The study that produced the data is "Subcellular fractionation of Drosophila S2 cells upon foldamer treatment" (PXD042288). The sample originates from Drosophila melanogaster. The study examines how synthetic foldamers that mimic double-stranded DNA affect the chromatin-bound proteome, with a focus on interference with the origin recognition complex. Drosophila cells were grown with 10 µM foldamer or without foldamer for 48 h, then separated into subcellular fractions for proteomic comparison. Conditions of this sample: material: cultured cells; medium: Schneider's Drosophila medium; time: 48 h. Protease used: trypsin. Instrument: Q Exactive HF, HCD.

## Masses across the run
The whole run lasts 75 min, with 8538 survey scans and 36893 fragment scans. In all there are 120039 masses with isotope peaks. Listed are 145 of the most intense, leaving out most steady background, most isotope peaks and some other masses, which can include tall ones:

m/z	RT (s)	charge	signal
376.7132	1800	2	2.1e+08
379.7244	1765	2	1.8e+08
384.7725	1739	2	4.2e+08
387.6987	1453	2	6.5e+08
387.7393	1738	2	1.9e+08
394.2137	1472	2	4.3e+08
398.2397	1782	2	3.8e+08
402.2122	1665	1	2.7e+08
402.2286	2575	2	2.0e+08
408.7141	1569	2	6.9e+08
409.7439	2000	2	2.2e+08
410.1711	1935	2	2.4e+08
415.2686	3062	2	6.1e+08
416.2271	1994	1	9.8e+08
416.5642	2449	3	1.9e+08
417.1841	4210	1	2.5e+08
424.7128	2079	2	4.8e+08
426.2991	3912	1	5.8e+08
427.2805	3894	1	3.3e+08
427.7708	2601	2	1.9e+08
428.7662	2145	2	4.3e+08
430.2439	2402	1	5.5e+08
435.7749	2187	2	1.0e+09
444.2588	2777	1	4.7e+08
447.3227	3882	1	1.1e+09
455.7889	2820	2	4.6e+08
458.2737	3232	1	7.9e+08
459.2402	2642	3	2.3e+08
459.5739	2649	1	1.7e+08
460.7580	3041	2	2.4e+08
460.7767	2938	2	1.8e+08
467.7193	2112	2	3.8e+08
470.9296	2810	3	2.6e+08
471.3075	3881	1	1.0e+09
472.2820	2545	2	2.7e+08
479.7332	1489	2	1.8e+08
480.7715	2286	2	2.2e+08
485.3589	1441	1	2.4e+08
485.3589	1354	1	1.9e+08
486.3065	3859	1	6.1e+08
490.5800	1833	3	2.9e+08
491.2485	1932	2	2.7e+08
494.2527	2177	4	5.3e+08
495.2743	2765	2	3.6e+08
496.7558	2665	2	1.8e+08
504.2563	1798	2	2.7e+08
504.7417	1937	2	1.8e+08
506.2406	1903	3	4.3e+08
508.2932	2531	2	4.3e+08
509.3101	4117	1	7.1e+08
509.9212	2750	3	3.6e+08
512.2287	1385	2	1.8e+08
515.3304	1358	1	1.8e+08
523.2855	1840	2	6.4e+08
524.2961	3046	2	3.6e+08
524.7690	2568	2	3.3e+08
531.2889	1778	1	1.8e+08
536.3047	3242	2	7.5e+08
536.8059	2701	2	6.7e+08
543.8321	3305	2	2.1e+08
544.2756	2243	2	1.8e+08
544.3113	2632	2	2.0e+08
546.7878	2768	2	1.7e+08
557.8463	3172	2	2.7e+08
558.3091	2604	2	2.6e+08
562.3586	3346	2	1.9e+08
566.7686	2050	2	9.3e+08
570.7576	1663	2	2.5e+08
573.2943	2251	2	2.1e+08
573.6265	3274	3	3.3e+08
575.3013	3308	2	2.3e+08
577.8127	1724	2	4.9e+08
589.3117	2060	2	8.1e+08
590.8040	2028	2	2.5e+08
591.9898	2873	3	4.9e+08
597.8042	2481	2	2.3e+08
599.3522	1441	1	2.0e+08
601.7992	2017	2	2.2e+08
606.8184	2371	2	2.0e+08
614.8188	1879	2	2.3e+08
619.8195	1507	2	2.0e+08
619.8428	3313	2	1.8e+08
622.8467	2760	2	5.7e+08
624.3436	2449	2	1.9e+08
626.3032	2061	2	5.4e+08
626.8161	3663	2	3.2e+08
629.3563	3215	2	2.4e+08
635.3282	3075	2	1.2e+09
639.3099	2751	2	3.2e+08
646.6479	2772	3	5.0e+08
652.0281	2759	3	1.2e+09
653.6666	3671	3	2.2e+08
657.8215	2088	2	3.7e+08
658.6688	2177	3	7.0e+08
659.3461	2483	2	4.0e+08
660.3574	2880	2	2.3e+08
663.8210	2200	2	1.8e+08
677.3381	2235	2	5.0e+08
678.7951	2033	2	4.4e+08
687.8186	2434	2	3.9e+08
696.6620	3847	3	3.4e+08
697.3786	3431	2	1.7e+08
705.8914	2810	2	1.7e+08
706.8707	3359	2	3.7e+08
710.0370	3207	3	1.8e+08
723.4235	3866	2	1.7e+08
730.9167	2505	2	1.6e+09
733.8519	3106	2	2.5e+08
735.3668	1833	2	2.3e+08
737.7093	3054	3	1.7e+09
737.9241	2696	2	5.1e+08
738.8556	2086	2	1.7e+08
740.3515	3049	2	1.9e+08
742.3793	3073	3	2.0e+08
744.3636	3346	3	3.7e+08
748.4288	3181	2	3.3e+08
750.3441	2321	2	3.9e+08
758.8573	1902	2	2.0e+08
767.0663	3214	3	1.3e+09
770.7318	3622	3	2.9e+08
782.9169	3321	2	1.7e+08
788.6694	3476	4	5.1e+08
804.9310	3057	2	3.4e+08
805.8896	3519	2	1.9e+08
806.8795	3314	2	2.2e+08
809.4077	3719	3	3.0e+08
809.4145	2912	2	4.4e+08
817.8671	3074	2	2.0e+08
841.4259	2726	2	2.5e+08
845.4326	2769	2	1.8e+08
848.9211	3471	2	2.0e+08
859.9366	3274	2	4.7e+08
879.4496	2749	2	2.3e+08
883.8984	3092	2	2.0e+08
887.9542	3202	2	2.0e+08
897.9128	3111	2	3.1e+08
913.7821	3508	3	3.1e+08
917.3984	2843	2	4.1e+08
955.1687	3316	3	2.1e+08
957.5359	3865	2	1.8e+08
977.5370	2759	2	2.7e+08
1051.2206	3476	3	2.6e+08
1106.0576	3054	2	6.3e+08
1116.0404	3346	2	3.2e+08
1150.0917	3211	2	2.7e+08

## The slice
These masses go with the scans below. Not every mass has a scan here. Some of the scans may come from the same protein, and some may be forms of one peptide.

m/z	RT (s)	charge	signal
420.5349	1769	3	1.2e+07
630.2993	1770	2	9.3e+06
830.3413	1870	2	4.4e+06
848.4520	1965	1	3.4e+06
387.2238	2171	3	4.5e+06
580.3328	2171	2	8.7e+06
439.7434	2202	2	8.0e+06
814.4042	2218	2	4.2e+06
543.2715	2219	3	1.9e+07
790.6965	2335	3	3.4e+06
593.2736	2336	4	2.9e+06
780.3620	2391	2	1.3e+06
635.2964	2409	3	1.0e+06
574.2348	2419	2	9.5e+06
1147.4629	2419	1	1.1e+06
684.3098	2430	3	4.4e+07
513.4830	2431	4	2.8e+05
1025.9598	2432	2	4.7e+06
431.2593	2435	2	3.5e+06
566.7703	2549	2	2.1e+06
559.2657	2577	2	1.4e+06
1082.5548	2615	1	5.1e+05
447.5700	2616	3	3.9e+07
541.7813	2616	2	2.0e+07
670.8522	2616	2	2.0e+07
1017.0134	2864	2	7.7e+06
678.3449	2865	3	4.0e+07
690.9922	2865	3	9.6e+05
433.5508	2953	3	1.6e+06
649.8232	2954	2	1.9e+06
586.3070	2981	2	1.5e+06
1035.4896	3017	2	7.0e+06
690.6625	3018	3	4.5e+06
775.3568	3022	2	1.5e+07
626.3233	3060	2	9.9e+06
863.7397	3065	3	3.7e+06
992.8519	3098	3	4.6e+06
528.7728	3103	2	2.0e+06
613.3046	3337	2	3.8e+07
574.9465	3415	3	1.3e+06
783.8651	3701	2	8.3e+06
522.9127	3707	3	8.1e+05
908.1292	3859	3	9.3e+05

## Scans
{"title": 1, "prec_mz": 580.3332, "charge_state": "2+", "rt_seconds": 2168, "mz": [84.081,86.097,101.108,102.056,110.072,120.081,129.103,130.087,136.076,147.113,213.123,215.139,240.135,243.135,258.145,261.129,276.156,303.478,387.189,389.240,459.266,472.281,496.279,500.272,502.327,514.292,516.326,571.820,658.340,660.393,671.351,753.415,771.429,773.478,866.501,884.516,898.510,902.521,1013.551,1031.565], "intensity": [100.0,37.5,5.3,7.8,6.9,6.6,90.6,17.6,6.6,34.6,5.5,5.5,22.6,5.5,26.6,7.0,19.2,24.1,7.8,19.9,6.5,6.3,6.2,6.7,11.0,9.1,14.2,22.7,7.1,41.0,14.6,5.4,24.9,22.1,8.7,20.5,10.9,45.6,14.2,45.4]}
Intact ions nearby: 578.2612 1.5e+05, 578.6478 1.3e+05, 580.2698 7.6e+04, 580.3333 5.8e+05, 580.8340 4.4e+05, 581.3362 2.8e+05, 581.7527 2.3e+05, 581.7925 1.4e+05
Interpretation: KEEIGTLLEK (high, 99%)
Fragment matches:
84.081	imm(K-NH3)
86.097	imm(L/I)
101.108	a1
102.056	imm(E)
129.103	y1-H2O
130.087	y1-NH3
147.113	y1
215.139	internal-TL
240.135	b2-H2O
243.135	internal-EI
258.145	b2
276.156	y2
387.189	b3
389.240	y3
472.281	a4
500.272	b4
502.327	y4
571.820	prec-NH3^2
658.340	b6
660.393	y6
753.415	b7-H2O
771.429	b7
773.478	y7
866.501	b8-H2O
884.516	b8
902.521	y8
1013.551	b9
1031.565	y9

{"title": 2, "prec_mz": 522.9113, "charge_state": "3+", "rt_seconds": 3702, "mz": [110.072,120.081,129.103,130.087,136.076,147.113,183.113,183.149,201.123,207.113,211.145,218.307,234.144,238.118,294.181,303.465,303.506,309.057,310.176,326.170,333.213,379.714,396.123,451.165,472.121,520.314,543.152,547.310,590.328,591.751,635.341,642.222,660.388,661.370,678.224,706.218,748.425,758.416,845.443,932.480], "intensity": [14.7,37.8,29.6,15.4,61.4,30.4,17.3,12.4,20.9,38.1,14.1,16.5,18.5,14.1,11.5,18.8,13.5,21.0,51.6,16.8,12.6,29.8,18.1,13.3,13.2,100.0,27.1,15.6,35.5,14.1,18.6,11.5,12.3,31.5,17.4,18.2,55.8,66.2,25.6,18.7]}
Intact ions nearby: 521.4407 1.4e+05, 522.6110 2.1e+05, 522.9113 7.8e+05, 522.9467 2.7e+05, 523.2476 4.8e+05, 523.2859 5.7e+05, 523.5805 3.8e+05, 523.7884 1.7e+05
Interpretation: SFC[+58.0055]M[+15.9949]YILDPIYK (fairly high, 90%)
Fragment matches:
120.081	imm(F)
129.103	y1-H2O
130.087	y1-NH3
136.076	imm(Y)
147.113	y1
183.149	internal-PI-CO
207.113	a2
211.145	internal-PI
309.057	internal-C[+58.0055]M[+15.9949]
310.176	y2
326.170	internal-LDP
396.123	b3
472.121	internal-C[+58.0055]M[+15.9949]Y
520.314	y4
635.341	y5
642.222	b5-CH4SO
678.224	a5
706.218	b5
748.425	y6
Looks chimeric with: LSSPATLNSR [z=2] - b2 201.123, y5 590.328, y7 758.416, y8 845.443, y9 932.480

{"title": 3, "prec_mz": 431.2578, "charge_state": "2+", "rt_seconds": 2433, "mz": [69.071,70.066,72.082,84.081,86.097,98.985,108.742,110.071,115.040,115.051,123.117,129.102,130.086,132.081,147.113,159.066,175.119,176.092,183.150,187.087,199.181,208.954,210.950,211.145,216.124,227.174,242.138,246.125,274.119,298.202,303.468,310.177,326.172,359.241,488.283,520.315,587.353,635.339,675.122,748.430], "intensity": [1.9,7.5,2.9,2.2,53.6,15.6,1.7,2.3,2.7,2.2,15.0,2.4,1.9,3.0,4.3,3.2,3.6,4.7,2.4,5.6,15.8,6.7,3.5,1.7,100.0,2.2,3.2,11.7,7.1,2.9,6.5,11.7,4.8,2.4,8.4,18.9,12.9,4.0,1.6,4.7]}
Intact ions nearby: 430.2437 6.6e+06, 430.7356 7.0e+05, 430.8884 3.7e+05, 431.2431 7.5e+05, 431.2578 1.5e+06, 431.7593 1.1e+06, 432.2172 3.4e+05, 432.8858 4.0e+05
Against scan 2, this peptide measures about 705.21 Da lighter. The peaks in common include that scan's y1, y2, y4, y5 and y6.
Interpretation: ILDPIYK (high, 98%)
Fragment matches:
70.066	imm(P)
84.081	imm(K-NH3)
86.097	imm(L/I)
129.102	y1-H2O
130.086	y1-NH3
147.113	y1
199.181	a2
227.174	b2
310.177	y2
326.172	internal-LDP
520.315	y4
635.339	y5
748.430	y6

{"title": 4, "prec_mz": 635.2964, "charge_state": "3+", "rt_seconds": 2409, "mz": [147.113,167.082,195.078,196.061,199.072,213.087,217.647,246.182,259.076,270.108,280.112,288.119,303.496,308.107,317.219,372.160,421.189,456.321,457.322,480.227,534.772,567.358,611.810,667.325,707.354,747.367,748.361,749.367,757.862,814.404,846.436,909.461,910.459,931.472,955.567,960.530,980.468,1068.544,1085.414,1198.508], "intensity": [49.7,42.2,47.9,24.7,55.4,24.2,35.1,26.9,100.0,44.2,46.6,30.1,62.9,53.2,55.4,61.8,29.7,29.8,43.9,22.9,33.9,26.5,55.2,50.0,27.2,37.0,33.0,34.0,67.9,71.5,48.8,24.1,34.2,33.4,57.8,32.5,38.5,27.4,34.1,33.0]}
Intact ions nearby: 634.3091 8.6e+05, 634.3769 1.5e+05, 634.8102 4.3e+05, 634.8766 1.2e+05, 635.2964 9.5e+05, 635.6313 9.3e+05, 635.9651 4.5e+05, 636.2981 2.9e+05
Interpretation: EM[Oxidation]LYEGPHDDEAAIAVK (high, 99%)
Fragment matches:
147.113	y1
213.087	b2-CH4SO
246.182	y2
259.076	b2-H2O
317.219	y3
372.160	b3-H2O
534.772	y10^2
611.810	y12^2
667.325	y13-H2O^2
757.862	y14^2
814.404	y15^2
931.472	y9
1068.544	y10

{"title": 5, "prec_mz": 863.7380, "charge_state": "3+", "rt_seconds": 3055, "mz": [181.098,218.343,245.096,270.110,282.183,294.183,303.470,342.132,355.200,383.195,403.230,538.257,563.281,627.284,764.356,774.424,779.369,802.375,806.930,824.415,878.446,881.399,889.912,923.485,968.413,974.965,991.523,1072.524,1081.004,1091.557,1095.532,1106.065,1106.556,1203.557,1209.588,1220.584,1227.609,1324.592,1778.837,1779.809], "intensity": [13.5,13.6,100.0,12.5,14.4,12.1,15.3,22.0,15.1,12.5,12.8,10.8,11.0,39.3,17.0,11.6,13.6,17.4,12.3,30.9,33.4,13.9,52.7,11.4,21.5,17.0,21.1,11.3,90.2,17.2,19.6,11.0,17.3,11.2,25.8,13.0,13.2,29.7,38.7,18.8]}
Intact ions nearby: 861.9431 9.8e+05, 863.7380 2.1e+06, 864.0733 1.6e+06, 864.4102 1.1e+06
Interpretation: ALPM[Oxidation]PDGLPEDIDNGDVSAKDEFK (fairly high, 90%)
Fragment matches:
245.096	internal-PM[Oxidation]
270.110	internal-PDG
282.183	b3
294.183	y2
342.132	internal-PED
383.195	internal-PDGL
538.257	y4
627.284	internal-PM[Oxidation]PDGL
802.375	y22^3
824.415	y7
881.399	y16-NH3^2
889.912	y16^2
923.485	y8
974.965	y18^2
1081.004	y20^2
1095.532	y10
1209.588	y11
1324.592	y12
1778.837	y16

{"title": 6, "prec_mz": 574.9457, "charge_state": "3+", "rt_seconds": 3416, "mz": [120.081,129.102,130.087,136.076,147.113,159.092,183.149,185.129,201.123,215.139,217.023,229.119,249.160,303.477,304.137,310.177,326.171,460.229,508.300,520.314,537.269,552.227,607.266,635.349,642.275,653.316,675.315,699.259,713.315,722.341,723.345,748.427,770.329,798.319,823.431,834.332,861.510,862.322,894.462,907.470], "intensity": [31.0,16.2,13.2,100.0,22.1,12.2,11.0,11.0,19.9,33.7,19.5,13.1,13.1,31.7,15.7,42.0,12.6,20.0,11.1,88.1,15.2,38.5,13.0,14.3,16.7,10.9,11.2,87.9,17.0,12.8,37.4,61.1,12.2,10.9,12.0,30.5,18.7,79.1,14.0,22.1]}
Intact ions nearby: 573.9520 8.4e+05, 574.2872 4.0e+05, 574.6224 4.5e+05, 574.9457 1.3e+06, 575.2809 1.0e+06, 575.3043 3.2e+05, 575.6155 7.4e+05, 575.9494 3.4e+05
Compared with scan 2, the neutral mass is about 156.10 Da heavier. Recurring here: scan 2's y1, y2, y4 and y6. Shifted by that mass: scan 2's b3 to 552.227 (b4 here), b5 to 862.322 (b6 here).
Interpretation: RSFC[+58.0055]M[+15.9949]YILDPIYK (fairly high, 90%)
Fragment matches:
120.081	imm(F)
129.102	y1-H2O
130.087	y1-NH3
136.076	imm(Y)
147.113	y1
201.123	internal-LD-CO
229.119	internal-LD
310.177	y2
326.171	internal-LDP
520.314	y4
552.227	b4
642.275	b10-NH3^2
699.259	b5
748.427	y6
834.332	a6
861.510	y7
862.322	b6

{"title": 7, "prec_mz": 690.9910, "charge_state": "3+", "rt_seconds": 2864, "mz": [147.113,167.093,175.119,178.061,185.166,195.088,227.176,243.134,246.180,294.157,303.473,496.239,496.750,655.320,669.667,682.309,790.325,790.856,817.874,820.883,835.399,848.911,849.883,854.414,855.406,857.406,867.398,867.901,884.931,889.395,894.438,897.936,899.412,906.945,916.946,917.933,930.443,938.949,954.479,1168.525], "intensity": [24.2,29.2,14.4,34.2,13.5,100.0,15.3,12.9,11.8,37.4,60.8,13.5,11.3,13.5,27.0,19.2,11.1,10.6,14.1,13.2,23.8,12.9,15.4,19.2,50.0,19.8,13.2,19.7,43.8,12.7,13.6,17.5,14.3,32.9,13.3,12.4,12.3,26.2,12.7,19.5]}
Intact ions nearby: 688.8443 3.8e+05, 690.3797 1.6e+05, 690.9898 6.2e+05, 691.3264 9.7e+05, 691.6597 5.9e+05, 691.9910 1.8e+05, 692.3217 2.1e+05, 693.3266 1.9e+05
Interpretation: unassigned

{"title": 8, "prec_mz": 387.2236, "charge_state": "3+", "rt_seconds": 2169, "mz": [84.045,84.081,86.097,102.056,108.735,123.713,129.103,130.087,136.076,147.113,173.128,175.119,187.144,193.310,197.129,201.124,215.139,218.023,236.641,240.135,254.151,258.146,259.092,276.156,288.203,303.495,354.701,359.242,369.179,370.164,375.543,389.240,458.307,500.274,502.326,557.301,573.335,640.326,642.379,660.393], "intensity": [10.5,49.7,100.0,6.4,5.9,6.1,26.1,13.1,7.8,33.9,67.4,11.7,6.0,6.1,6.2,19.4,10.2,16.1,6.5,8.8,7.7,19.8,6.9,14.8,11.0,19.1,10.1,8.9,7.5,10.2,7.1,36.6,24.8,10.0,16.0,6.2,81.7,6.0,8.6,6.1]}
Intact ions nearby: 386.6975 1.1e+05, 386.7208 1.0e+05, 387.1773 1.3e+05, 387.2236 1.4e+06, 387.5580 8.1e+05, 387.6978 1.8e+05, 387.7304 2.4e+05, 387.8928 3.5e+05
Same neutral mass as scan 1, in a different charge state and at about the same time. The peaks in common include scan 1's b2, b4, y1, y2, y3, y4 and y6.
Interpretation: KEEIGTLLEK (high, 99%)
Fragment matches:
84.045	imm(E-H2O)
84.081	imm(K-NH3)
86.097	imm(L/I)
102.056	imm(E)
129.103	y1-H2O
130.087	y1-NH3
147.113	y1
187.144	internal-TL-CO
197.129	internal-TL-H2O
215.139	internal-TL
240.135	b2-H2O
258.146	b2
259.092	internal-EE
276.156	y2
369.179	b3-H2O
370.164	b3-NH3
389.240	y3
500.274	b4
502.326	y4
557.301	b5
640.326	b6-H2O
642.379	y6-H2O
660.393	y6

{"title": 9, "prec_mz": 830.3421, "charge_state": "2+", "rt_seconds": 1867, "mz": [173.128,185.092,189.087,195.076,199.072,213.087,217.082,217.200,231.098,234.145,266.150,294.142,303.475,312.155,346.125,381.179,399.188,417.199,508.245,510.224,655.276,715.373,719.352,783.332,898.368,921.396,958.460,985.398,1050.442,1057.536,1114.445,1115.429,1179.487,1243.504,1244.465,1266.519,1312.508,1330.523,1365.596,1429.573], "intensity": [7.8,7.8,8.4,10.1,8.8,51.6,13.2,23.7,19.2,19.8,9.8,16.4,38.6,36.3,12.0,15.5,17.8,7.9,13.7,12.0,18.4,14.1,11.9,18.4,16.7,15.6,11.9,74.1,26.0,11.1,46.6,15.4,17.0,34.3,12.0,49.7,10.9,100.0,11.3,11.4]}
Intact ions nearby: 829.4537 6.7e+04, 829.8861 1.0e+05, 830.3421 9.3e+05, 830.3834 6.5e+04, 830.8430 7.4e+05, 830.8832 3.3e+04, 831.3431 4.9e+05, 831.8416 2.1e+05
Interpretation: ETVSEESDQM[+15.9949]C[+58.0055]LSK (fairly high, 90%)
Fragment matches:
189.087	internal-SE-CO
199.072	internal-SE-H2O
213.087	b2-H2O
217.082	internal-SE
231.098	b2
234.145	y2
312.155	b3-H2O
346.125	internal-SEE
399.188	b4-H2O
417.199	b4
508.245	y4
655.276	y5
783.332	y6
898.368	y7
921.396	y8-CH4SO
985.398	y8
1050.442	y9-CH4SO
1114.445	y9
1179.487	y10-CH4SO
1243.504	y10
1266.519	y11-CH4SO
1312.508	y11-H2O
1330.523	y11
1429.573	y12

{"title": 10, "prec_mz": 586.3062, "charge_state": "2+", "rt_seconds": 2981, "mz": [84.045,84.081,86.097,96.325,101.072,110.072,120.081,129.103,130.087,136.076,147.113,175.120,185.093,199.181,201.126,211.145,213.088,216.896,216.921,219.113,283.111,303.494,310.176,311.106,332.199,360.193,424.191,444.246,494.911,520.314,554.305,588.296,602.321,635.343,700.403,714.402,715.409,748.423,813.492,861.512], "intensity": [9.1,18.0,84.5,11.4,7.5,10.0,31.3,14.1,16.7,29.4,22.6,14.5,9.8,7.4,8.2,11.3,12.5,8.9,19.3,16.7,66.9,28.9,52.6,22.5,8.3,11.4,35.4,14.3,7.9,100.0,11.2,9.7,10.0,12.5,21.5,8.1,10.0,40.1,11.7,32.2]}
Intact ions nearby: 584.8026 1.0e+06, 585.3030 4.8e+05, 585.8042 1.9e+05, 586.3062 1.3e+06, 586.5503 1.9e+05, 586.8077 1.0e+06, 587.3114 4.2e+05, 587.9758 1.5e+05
Against scan 3, the neutral mass is about 310.10 Da heavier. The peaks in common include scan 3's y1, y2, y4, y5 and y6.
Interpretation: M[Oxidation]YILDPIYK (high, 99%)
Fragment matches:
84.081	imm(K-NH3)
86.097	imm(L/I)
129.103	y1-H2O
130.087	y1-NH3
136.076	imm(Y)
147.113	y1
185.093	internal-DP-CO
211.145	internal-PI
213.088	internal-DP
283.111	a2
310.176	y2
311.106	b2
360.193	b3-CH4SO
424.191	b3
520.314	y4
554.305	prec-CH4SO^2
635.343	y5
748.423	y6
861.512	y7

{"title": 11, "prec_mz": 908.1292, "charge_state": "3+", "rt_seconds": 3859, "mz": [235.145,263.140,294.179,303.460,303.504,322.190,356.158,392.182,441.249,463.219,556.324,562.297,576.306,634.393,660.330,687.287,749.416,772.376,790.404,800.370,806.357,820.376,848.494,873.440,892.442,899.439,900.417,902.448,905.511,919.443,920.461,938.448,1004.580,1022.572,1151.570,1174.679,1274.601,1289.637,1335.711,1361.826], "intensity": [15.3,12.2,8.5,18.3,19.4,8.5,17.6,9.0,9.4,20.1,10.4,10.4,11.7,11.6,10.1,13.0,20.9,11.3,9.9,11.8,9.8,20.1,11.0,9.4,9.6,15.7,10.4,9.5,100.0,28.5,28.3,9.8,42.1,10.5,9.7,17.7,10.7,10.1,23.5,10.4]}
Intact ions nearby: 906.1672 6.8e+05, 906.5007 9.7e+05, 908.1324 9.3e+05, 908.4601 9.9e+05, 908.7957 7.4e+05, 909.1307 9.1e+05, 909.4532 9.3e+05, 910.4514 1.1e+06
Interpretation: YVEAIEDVPSGNIC[+58.0055]GLVGVDQFLVK (fairly high, 90%)
Fragment matches:
235.145	a2
263.140	b2
356.158	internal-PSGN
392.182	b3
463.219	b4
576.306	b5
634.393	y5
749.416	y6
820.376	b7
848.494	y7
902.448	prec-NH3^3
905.511	y8
919.443	b8
1004.580	y9
1174.679	y11
1274.601	b12
1335.711	y12

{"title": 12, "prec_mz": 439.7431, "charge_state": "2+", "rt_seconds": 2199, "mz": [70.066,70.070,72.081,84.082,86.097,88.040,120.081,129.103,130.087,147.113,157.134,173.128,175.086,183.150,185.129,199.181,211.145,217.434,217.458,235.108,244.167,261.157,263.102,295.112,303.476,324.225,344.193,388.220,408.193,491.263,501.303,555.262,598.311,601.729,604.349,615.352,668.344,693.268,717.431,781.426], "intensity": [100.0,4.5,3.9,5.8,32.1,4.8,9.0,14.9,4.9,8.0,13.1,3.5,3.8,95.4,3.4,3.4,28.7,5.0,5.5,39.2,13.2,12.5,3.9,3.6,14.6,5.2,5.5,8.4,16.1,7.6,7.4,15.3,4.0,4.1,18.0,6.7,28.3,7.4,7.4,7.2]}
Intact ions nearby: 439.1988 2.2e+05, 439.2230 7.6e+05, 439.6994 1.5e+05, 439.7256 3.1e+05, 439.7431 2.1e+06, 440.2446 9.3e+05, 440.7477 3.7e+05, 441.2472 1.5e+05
Interpretation: PILFM[Oxidation]NK (high, 99%)
Fragment matches:
70.066	imm(P)
84.082	imm(K-NH3)
86.097	imm(L/I)
120.081	imm(F)
129.103	y1-H2O
130.087	y1-NH3
147.113	y1
183.150	a2
211.145	b2
261.157	y2
295.112	internal-FM[Oxidation]
324.225	b3
344.193	y3-CH4SO
408.193	y3
491.263	y4-CH4SO
555.262	y4
604.349	y5-CH4SO
668.344	y5
717.431	y6-CH4SO
781.426	y6

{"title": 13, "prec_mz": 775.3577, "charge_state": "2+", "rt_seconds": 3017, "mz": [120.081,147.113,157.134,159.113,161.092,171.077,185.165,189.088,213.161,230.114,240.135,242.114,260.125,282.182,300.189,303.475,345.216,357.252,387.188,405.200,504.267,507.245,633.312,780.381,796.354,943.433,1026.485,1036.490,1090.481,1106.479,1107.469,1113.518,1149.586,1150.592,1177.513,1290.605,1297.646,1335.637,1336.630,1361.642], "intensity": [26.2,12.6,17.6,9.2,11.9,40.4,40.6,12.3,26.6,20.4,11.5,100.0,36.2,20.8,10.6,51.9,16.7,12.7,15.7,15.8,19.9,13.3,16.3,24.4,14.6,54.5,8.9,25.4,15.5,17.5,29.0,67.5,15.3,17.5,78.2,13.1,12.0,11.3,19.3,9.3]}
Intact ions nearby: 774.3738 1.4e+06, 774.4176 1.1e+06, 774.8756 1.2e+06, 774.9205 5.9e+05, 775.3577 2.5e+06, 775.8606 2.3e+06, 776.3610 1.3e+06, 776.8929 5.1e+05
Interpretation: STAISM[Oxidation]YFEVEEK (high, 99%)
Fragment matches:
120.081	imm(F)
147.113	y1
161.092	a2
171.077	b2-H2O
189.088	b2
242.114	b3-H2O
260.125	b3
387.188	y3-H2O
405.200	y3
504.267	y4
633.312	y5
780.381	y6
943.433	y7
1026.485	y8-CH4SO
1090.481	y8
1113.518	y9-CH4SO
1177.513	y9
1290.605	y10
1361.642	y11

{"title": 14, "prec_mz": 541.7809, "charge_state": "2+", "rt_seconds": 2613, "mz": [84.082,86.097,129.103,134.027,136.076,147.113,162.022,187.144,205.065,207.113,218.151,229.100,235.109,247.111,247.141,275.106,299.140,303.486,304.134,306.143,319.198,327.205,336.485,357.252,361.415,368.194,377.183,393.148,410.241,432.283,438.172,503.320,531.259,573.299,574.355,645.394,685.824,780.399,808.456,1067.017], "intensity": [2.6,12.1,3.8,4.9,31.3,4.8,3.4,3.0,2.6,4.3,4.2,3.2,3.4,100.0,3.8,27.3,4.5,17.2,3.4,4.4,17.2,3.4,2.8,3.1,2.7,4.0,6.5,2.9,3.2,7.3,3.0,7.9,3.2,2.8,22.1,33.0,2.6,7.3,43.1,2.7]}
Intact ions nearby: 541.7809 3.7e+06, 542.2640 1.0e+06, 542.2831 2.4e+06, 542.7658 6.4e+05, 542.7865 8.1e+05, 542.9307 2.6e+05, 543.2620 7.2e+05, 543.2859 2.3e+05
Interpretation: C[+58.0055]LYAAAITAK (fairly high, 90%)
Fragment matches:
84.082	imm(K-NH3)
86.097	imm(L/I)
129.103	y1-H2O
134.027	a1
136.076	imm(Y)
147.113	y1
207.113	internal-YA-CO
218.151	y2
235.109	internal-YA
247.111	a2
275.106	b2
306.143	internal-YAA
319.198	y3
327.205	internal-AAAI
377.183	internal-YAAA
432.283	y4
438.172	b3
503.320	y5
574.355	y6
645.394	y7
808.456	y8

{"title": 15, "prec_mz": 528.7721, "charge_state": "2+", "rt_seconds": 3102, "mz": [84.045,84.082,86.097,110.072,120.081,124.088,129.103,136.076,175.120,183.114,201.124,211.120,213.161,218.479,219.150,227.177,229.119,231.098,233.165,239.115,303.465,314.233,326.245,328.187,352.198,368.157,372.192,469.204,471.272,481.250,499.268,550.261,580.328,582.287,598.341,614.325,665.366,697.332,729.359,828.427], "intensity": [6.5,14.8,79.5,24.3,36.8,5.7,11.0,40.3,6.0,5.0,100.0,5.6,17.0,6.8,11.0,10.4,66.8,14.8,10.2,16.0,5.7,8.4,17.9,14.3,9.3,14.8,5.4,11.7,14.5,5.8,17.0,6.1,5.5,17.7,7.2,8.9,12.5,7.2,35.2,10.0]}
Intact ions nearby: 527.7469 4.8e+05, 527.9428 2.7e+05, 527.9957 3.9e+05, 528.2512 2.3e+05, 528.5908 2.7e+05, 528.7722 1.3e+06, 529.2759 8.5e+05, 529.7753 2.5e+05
Interpretation: DLVFITHPD (high, 99%)
Fragment matches:
86.097	imm(L/I)
110.072	imm(H)
120.081	imm(F)
201.124	a2
211.120	internal-TH-CO
213.161	internal-LV
229.119	b2
231.098	y2
239.115	internal-TH
328.187	b3
352.198	internal-ITH
368.157	y3
469.204	y4
499.268	internal-FITH
582.287	y5
729.359	y6
828.427	y7

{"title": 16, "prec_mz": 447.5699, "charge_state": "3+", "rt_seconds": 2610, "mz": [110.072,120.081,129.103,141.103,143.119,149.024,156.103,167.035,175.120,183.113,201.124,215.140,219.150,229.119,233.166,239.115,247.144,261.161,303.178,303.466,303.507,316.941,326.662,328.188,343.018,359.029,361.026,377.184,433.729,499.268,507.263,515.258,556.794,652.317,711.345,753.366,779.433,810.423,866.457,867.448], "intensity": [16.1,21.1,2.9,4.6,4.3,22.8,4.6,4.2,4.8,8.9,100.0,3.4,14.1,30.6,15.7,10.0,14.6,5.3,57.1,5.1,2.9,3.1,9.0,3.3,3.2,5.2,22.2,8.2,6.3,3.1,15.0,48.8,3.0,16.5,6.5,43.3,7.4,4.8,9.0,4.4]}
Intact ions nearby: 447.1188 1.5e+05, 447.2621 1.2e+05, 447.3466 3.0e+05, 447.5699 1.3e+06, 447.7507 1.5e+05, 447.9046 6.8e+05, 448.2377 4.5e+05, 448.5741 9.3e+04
Relative to scan 15, this peptide measures about 284.16 Da heavier. The peaks in common include that scan's b2 and b3. Shifted by that mass: that scan's y2 to 515.258 (y4 here), y3 to 652.317 (y5 here), y4 to 753.366 (y6 here), y5 to 866.457 (y7 here).
Interpretation: DLVFITHPDQR (high, 99%)
Fragment matches:
110.072	imm(H)
120.081	imm(F)
175.120	y1
201.124	a2
215.140	internal-IT
219.150	internal-VF-CO
229.119	b2
233.166	internal-FI-CO
239.115	internal-TH
247.144	internal-VF
261.161	internal-FI
303.178	y2
326.662	y5^2
328.188	b3
377.184	y6^2
433.729	y7^2
499.268	internal-FITH
507.263	y8^2
515.258	y4
556.794	y9^2
652.317	y5
753.366	y6
866.457	y7

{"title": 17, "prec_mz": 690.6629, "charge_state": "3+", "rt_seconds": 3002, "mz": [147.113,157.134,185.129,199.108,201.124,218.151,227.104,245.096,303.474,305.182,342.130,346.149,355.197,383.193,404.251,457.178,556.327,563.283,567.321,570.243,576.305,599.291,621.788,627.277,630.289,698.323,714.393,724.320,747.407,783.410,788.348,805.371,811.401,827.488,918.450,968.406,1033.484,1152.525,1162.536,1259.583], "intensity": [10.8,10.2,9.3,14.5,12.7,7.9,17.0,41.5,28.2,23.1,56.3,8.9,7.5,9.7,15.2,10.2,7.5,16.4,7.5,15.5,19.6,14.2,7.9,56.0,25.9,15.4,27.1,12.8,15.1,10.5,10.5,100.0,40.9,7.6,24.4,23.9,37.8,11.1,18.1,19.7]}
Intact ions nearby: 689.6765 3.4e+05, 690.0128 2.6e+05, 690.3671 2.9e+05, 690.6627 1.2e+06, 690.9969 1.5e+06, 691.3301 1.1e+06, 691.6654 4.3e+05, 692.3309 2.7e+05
Relative to scan 5, the neutral mass is about 519.23 Da lighter. Shifted by that mass, divided by the ion's charge: scan 5's y7 to 305.182 (y3 here), y8 to 404.251 (y4 here), y10 to 576.305 (y6 here), y12 to 805.371 (y8 here), y16^2 to 630.289 (y12^2 here).
Interpretation: ALPM[Oxidation]PDGLPEDIDNGDVSAK (high, 99%)
Fragment matches:
147.113	y1
157.134	a2
185.129	b2
199.108	internal-PE-CO
201.124	y2-NH3
218.151	y2
227.104	internal-PE
245.096	internal-PM[Oxidation]
305.182	y3
342.130	internal-PED
383.193	internal-PDGL
404.251	y4
457.178	internal-PM[Oxidation]PD
570.243	internal-PEDID
576.305	y6
621.788	y12-NH3^2
630.289	y12^2
698.323	b7
747.407	b8-CH4SO
783.410	a8
788.348	y8-NH3
805.371	y8
811.401	b8
918.450	y9
1033.484	y10
1152.525	b11
1162.536	y11
1259.583	y12

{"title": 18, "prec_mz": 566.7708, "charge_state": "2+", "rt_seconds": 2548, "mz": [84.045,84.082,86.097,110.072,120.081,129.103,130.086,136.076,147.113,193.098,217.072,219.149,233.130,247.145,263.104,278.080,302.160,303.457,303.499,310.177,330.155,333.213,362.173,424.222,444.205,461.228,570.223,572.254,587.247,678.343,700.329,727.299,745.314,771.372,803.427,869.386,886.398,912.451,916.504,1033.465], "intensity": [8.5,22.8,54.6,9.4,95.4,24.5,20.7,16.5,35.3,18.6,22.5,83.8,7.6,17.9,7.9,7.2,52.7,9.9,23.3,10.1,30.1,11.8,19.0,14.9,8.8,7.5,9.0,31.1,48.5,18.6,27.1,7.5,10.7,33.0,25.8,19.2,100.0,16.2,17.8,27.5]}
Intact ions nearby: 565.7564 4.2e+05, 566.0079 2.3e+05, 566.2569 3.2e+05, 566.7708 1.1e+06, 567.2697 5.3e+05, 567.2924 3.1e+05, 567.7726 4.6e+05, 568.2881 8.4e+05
Interpretation: VFDAIM[Dioxidation]NYK (fairly high, 90%)
Fragment matches:
84.082	imm(K-NH3)
86.097	imm(L/I)
120.081	imm(F)
129.103	y1-H2O
130.086	y1-NH3
136.076	imm(Y)
147.113	y1
219.149	a2
247.145	b2
263.104	internal-FD
278.080	internal-M[Dioxidation]N
310.177	y2
362.173	b3
424.222	y3
570.223	y4-NH3
587.247	y4
700.329	y5
771.372	y6
869.386	y7-NH3
886.398	y7
1033.465	y8

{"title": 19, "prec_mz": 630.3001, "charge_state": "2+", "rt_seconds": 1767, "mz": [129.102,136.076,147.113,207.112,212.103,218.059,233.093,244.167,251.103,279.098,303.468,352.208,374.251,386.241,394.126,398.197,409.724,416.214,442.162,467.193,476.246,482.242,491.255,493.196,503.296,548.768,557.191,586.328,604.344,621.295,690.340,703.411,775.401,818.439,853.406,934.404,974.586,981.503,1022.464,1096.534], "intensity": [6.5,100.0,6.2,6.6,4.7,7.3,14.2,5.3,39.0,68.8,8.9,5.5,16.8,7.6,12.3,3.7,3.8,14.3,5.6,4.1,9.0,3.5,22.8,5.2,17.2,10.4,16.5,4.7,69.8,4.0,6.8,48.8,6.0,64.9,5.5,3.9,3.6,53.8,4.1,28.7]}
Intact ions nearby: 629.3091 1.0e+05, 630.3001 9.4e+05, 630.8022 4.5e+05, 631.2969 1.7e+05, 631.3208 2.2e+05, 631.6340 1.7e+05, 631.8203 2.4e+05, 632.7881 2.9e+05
Interpretation: YDYDVTEARK (high, 99%)
Fragment matches:
129.102	y1-H2O
136.076	imm(Y)
147.113	y1
251.103	a2
279.098	b2
352.208	y6^2
374.251	y3
394.126	internal-DYD
409.724	y7^2
442.162	b3
491.255	y8^2
493.196	internal-DYDV
503.296	y4
548.768	y9^2
557.191	b4
586.328	y5-H2O
604.344	y5
621.295	prec-H2O^2
703.411	y6
818.439	y7
981.503	y8
1096.534	y9

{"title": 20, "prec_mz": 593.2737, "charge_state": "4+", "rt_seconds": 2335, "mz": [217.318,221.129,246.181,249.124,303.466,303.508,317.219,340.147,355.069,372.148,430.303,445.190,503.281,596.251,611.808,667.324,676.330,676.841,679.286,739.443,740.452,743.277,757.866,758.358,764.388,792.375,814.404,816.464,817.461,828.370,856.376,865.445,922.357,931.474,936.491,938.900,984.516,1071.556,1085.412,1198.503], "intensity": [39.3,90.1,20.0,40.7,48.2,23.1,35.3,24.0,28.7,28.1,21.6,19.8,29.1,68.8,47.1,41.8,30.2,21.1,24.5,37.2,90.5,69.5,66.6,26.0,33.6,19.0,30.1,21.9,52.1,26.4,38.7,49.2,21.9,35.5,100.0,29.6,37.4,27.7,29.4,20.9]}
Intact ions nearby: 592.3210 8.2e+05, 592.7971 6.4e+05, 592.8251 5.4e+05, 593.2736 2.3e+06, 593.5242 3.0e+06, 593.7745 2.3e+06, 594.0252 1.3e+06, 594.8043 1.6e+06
Relative to scan 4, this peptide measures about 466.20 Da heavier. The peaks in common include that scan's y2, y3, y9, y12^2, y14^2 and y15^2.
Interpretation: YRM[Oxidation]EM[Oxidation]LYEGPHDDEAAIAVK (fairly high, 90%)
Fragment matches:
246.181	y2
317.219	y3
372.148	b5^2
430.303	y4
596.251	b4
611.808	y12^2
667.324	y13-H2O^2
676.330	y13^2
679.286	b5-CH4SO
757.866	y14^2
792.375	b6-CH4SO
814.404	y15^2
856.376	b6
931.474	y9

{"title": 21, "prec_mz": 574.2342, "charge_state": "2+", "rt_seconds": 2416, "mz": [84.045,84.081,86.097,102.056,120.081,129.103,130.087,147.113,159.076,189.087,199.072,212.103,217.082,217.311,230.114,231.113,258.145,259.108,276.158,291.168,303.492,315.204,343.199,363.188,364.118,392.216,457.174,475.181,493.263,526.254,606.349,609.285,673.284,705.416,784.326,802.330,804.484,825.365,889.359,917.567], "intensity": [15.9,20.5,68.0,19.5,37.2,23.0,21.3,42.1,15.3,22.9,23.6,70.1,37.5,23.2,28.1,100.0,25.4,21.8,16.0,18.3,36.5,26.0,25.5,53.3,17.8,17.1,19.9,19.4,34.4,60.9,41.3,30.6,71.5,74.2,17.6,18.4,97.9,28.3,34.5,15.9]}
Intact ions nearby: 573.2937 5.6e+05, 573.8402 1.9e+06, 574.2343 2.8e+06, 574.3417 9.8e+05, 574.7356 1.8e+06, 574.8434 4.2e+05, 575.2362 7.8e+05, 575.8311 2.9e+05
Interpretation: [Gln->pyro-Glu]-QFSEM[Oxidation]YSEK (high, 99%)
Fragment matches:
84.045	a1
84.081	imm(K-NH3)
102.056	imm(E)
120.081	imm(F)
129.103	y1-H2O
130.087	y1-NH3
147.113	y1
189.087	internal-SE-CO
199.072	internal-SE-H2O
217.082	internal-SE
231.113	a2
258.145	y2-H2O
259.108	b2
276.158	y2
363.188	y3
364.118	internal-SEM[Oxidation]
457.174	b4-H2O
475.181	b4
526.254	y4
609.285	y5-CH4SO
673.284	y5
784.326	y6-H2O
802.330	y6
825.365	y7-CH4SO
889.359	y7
Looks chimeric with: ASAIVVITTSGK [z=2] - b2 159.076, b3 230.114, y3 291.168, b4 343.199, y4 392.216, y5 493.263, y6 606.349, y7 705.416, y8 804.484, y9 917.567

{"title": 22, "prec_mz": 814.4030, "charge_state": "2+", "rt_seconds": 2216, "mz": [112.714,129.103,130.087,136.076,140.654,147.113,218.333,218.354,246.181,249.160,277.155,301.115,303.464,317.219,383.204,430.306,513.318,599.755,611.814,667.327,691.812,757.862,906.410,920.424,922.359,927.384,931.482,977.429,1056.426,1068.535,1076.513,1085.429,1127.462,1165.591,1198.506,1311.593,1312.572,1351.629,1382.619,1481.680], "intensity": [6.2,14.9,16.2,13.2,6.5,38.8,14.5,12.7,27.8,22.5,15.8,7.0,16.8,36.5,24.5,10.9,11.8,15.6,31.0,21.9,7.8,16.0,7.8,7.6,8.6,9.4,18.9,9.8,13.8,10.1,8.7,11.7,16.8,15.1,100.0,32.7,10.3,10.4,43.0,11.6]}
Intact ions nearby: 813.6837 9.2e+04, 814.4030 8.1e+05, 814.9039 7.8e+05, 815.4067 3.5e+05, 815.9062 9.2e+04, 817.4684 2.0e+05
Relative to scan 4, the neutral mass is about 276.08 Da lighter. Shared peaks include that scan's y1, y2, y3, y9, y10, y12^2 and y14^2.
Interpretation: LYEGPHDDEAAIAVK (high, 99%)
Fragment matches:
129.103	y1-H2O
130.087	y1-NH3
136.076	imm(Y)
147.113	y1
246.181	y2
249.160	a2
277.155	b2
317.219	y3
430.306	y4
599.755	b11^2
611.814	y12^2
667.327	y13-H2O^2
691.812	b13^2
757.862	y14^2
927.384	b8
931.482	y9
1056.426	b9
1068.535	y10
1127.462	b10
1165.591	y11
1198.506	b11
1311.593	b12
1351.629	y13
1382.619	b13
1481.680	b14

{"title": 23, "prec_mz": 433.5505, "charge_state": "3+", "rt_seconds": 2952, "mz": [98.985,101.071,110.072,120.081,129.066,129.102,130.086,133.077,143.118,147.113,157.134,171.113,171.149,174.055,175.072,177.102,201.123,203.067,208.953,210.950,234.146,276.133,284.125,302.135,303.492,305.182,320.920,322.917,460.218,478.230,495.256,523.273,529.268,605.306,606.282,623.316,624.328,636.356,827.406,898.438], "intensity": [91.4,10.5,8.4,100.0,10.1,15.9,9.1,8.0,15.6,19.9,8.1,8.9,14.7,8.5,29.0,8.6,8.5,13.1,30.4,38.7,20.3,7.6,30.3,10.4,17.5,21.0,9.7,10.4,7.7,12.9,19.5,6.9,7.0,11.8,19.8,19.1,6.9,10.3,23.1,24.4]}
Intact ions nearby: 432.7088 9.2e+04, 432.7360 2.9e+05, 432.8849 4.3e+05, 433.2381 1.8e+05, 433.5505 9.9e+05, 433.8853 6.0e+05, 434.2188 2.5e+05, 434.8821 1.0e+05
Interpretation: DSVVAGFQW[Trp->Kynurenin]ASK (fairly high, 90%)
Fragment matches:
101.071	imm(Q)
120.081	imm(F)
129.066	internal-AG
129.102	y1-H2O
130.086	y1-NH3
143.118	internal-VA-CO
147.113	y1
171.113	internal-VA
175.072	a2
203.067	b2
234.146	y2
276.133	internal-FQ
284.125	b3-H2O
302.135	b3
305.182	y3
478.230	y4-NH3
495.256	y4
529.268	b6
605.306	y5-H2O
623.316	y5
827.406	y7
898.438	y8

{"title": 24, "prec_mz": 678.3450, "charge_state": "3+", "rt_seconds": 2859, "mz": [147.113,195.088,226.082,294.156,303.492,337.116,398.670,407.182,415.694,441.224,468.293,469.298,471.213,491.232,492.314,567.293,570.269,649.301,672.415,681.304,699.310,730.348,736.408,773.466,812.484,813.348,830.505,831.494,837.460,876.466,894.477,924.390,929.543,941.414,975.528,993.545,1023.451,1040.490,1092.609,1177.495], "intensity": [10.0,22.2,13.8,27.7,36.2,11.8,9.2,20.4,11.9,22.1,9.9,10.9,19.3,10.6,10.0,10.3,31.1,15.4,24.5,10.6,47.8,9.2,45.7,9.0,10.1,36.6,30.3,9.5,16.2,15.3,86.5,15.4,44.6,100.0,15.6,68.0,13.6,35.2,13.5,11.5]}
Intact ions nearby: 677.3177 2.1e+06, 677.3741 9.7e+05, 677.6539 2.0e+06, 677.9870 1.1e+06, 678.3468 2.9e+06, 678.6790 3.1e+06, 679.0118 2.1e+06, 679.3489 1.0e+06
Interpretation: GHVFEENQVVGTPM[Oxidation]FVVK (high, 99%)
Fragment matches:
147.113	y1
195.088	b2
294.156	b3
398.670	b7-NH3^2
407.182	b7^2
441.224	b4
471.213	b8^2
491.232	internal-PM[Oxidation]FV
492.314	y4
570.269	b5
681.304	b6-H2O
699.310	b6
736.408	y6
813.348	b7
837.460	y7
876.466	y8-H2O
894.477	y8
924.390	b8-NH3
929.543	y9-CH4SO
941.414	b8
975.528	y9-H2O
993.545	y9
1023.451	b9-NH3
1040.490	b9
1092.609	y10

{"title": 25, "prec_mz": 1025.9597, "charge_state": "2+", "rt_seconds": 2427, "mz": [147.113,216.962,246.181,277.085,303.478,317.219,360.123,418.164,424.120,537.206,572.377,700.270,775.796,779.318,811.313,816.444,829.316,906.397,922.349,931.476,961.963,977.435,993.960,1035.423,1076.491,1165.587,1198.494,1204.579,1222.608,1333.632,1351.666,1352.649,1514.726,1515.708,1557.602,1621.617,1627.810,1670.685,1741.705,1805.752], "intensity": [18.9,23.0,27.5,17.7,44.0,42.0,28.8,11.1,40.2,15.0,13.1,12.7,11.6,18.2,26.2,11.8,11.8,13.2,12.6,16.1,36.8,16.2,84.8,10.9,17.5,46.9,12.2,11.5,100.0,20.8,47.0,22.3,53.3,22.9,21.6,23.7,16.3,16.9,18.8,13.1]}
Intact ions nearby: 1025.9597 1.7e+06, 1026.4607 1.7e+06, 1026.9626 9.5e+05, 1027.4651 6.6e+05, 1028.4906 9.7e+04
Relative to scan 4, the neutral mass is about 147.04 Da heavier. The peaks in common include scan 4's y1, y2, y3 and y9.
Interpretation: M[Oxidation]EM[Oxidation]LYEGPHDDEAAIAVK (high, 99%)
Fragment matches:
147.113	y1
246.181	y2
277.085	b2
317.219	y3
360.123	b3-CH4SO
424.120	b3
537.206	b4
572.377	y6
700.270	b5
775.796	b13^2
811.313	b14^2
816.444	y8
829.316	b6
931.476	y9
993.960	prec-CH4SO^2
1165.587	y11
1222.608	y12
1333.632	y13-H2O
1351.666	y13
1514.726	y14
1621.617	b14
1627.810	y15
1805.752	b16

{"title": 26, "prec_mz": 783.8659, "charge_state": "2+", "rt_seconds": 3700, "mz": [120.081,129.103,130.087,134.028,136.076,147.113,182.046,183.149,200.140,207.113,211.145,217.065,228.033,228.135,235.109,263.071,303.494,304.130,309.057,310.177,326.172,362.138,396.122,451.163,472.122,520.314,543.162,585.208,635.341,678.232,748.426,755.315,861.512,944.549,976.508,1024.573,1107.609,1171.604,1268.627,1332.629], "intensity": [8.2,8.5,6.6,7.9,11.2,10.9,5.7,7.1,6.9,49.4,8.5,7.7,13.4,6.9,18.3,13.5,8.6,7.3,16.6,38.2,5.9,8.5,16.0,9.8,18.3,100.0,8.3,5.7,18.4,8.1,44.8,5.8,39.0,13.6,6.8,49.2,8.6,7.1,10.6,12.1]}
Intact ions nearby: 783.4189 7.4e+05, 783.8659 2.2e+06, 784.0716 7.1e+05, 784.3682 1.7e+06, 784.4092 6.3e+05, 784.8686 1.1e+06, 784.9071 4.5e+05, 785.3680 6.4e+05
The same neutral mass as scan 2, at another charge and at about the same time. The peaks in common include that scan's b3, y1, y2, y4, y5 and y6.
Interpretation: SFC[+58.0055]M[+15.9949]YILDPIYK (fairly high, 90%)
Fragment matches:
120.081	imm(F)
129.103	y1-H2O
130.087	y1-NH3
136.076	imm(Y)
147.113	y1
183.149	internal-PI-CO
207.113	a2
211.145	internal-PI
235.109	b2
309.057	internal-C[+58.0055]M[+15.9949]
310.177	y2
326.172	internal-LDP
396.122	b3
472.122	internal-C[+58.0055]M[+15.9949]Y
520.314	y4
543.162	b4
585.208	internal-C[+58.0055]M[+15.9949]YI
635.341	y5
748.426	y6
861.512	y7
1024.573	y8
1107.609	y9-CH4SO
1171.604	y9
1268.627	y10-CH4SO
1332.629	y10

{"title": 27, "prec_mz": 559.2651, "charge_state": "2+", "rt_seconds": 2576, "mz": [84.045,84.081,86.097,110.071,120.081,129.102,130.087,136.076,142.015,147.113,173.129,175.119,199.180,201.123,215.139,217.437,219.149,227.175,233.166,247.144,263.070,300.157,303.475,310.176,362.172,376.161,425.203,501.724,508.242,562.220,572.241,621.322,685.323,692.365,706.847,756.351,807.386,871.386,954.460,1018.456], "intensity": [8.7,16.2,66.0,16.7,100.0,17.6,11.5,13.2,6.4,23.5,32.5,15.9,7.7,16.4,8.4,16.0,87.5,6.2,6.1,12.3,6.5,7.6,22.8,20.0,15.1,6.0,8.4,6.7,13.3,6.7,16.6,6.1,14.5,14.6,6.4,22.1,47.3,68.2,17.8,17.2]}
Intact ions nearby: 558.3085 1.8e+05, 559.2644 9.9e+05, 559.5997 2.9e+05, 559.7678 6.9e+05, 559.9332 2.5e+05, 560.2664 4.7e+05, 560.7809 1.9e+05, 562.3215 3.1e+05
Relative to scan 18, the neutral mass is about 15.01 Da lighter. Shared peaks include that scan's b2, b3, y1 and y2. Moved by the same mass: that scan's y4 to 572.241, y5 to 685.323, y7 to 871.386, y8 to 1018.456.
Interpretation: VFDAIM[Oxidation]N[Deamidated]YK (high, 99%)
Fragment matches:
84.081	imm(K-NH3)
86.097	imm(L/I)
120.081	imm(F)
129.102	y1-H2O
130.087	y1-NH3
136.076	imm(Y)
147.113	y1
219.149	a2
247.144	b2
263.070	internal-M[Oxidation]N[Deamidated]
300.157	internal-DAI
310.176	y2
362.172	b3
425.203	y3
508.242	y4-CH4SO
572.241	y4
621.322	y5-CH4SO
685.323	y5
692.365	y6-CH4SO
807.386	y7-CH4SO
871.386	y7
954.460	y8-CH4SO
1018.456	y8

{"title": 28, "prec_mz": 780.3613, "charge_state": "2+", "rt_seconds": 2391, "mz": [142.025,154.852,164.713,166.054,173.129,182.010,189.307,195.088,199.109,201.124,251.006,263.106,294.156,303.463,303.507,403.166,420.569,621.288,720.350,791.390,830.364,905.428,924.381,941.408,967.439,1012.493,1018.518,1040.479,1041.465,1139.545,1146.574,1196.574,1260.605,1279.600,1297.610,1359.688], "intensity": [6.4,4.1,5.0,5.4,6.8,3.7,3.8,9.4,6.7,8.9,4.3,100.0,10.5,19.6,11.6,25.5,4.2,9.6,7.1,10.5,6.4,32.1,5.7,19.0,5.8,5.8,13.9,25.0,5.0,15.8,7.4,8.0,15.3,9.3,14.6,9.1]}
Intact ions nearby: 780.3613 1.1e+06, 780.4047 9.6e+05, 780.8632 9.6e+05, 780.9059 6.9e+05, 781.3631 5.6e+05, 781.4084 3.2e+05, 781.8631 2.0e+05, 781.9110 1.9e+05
Compared with scan 24, this peptide measures about 473.31 Da lighter. Recurring here: that scan's b2, b3, b8 and b9. Shifted by that mass: scan 24's y6 to 263.106 (y2 here).
Interpretation: GHVFEENQVVGTPM[Oxidation] (high, 98%)
Fragment matches:
166.054	y1
195.088	b2
199.109	y2-CH4SO
263.106	y2
294.156	b3
403.166	y4-H2O
924.381	b8-NH3
941.408	b8
1040.479	b9
1139.545	b10
1196.574	b11
1279.600	b12-H2O
1297.610	b12

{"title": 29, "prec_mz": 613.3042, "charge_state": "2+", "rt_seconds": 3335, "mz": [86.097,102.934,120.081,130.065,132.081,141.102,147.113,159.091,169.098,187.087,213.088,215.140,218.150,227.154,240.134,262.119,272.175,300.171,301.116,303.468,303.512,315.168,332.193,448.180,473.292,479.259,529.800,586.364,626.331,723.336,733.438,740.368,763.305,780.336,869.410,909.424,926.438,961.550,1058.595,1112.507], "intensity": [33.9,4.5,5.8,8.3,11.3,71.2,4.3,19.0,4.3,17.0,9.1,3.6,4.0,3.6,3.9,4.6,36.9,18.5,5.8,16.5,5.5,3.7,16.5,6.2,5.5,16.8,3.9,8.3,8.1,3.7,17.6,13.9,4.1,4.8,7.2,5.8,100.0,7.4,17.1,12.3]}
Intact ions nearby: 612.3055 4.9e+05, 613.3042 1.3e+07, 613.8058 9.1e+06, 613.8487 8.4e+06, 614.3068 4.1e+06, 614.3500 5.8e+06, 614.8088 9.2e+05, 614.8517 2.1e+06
Interpretation: LWGENFFNAK (high, 99%)
Fragment matches:
86.097	imm(L/I)
120.081	imm(F)
147.113	y1
159.091	imm(W)
218.150	y2
262.119	internal-NF
272.175	a2
300.171	b2
301.116	internal-GEN
315.168	y3-NH3
332.193	y3
448.180	internal-GENF
479.259	y4
626.331	y5
740.368	y6
869.410	y7
926.438	y8
1112.507	y9

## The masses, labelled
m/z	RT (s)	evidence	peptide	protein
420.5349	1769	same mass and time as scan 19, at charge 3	YDYDVTEARK	eEF2
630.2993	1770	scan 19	YDYDVTEARK	eEF2
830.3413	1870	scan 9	ETVSEESDQM[+15.9949]C[+58.0055]LSK	eEF2
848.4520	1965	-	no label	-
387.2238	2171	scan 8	KEEIGTLLEK	eEF2
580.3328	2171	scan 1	KEEIGTLLEK	eEF2
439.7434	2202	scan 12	PILFM[Oxidation]NK	eEF2
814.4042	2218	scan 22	LYEGPHDDEAAIAVK	eEF2
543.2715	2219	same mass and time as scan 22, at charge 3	LYEGPHDDEAAIAVK	eEF2
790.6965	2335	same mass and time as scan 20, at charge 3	YRM[Oxidation]EM[Oxidation]LYEGPHDDEAAIAVK	eEF2
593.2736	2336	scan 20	YRM[Oxidation]EM[Oxidation]LYEGPHDDEAAIAVK	eEF2
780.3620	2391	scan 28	GHVFEENQVVGTPM[Oxidation]	eEF2
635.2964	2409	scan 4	EM[Oxidation]LYEGPHDDEAAIAVK	eEF2
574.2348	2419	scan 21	[Gln->pyro-Glu]-QFSEM[Oxidation]YSEK	eEF2
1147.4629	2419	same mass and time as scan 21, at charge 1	[Gln->pyro-Glu]-QFSEM[Oxidation]YSEK	eEF2
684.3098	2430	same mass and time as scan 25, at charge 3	M[Oxidation]EM[Oxidation]LYEGPHDDEAAIAVK	eEF2
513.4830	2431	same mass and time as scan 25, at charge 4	M[Oxidation]EM[Oxidation]LYEGPHDDEAAIAVK	eEF2
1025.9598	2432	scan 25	M[Oxidation]EM[Oxidation]LYEGPHDDEAAIAVK	eEF2
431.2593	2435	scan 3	ILDPIYK	eEF2
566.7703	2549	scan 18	VFDAIM[Dioxidation]NYK	eEF2
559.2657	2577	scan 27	VFDAIM[Oxidation]N[Deamidated]YK	eEF2
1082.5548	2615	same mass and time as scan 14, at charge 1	C[+58.0055]LYAAAITAK	eEF2
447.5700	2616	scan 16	DLVFITHPDQR	eEF2
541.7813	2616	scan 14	C[+58.0055]LYAAAITAK	eEF2
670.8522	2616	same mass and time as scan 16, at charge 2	DLVFITHPDQR	eEF2
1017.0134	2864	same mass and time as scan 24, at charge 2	GHVFEENQVVGTPM[Oxidation]FVVK	eEF2
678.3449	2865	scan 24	GHVFEENQVVGTPM[Oxidation]FVVK	eEF2
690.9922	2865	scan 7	no label	-
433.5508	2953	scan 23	DSVVAGFQW[Trp->Kynurenin]ASK	eEF2
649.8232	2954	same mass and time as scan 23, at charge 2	DSVVAGFQW[Trp->Kynurenin]ASK	eEF2
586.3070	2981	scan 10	M[Oxidation]YILDPIYK	eEF2
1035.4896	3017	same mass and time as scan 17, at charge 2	ALPM[Oxidation]PDGLPEDIDNGDVSAK	eEF2
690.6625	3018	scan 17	ALPM[Oxidation]PDGLPEDIDNGDVSAK	eEF2
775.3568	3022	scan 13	STAISM[Oxidation]YFEVEEK	eEF2
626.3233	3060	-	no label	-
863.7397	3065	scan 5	ALPM[Oxidation]PDGLPEDIDNGDVSAKDEFK	eEF2
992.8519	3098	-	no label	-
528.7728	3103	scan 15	DLVFITHPD	eEF2
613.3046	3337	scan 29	LWGENFFNAK	eEF2
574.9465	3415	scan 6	RSFC[+58.0055]M[+15.9949]YILDPIYK	eEF2
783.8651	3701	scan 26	SFC[+58.0055]M[+15.9949]YILDPIYK	eEF2
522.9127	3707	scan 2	SFC[+58.0055]M[+15.9949]YILDPIYK	eEF2
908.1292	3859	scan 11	YVEAIEDVPSGNIC[+58.0055]GLVGVDQFLVK	eEF2

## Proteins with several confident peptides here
- Scans 1, 2, 3, 4, 5, 6, 8, 9, 10, 11, 12, 13, 14, 15, 16, 17, 18, 19, 20, 21, 22, 23, 24, 25, 26, 27, 28 and 29: 25 peptides of Eukaryotic translation elongation factor 2 (eEF2, P13060). These scans cover residues 72-95, 157-163, 230-238, 250-259, 273-304, 353-372, 443-467, 567-580, 592-615, 625-634, 663-674, 714-723 and 754-771 of its 844 residues.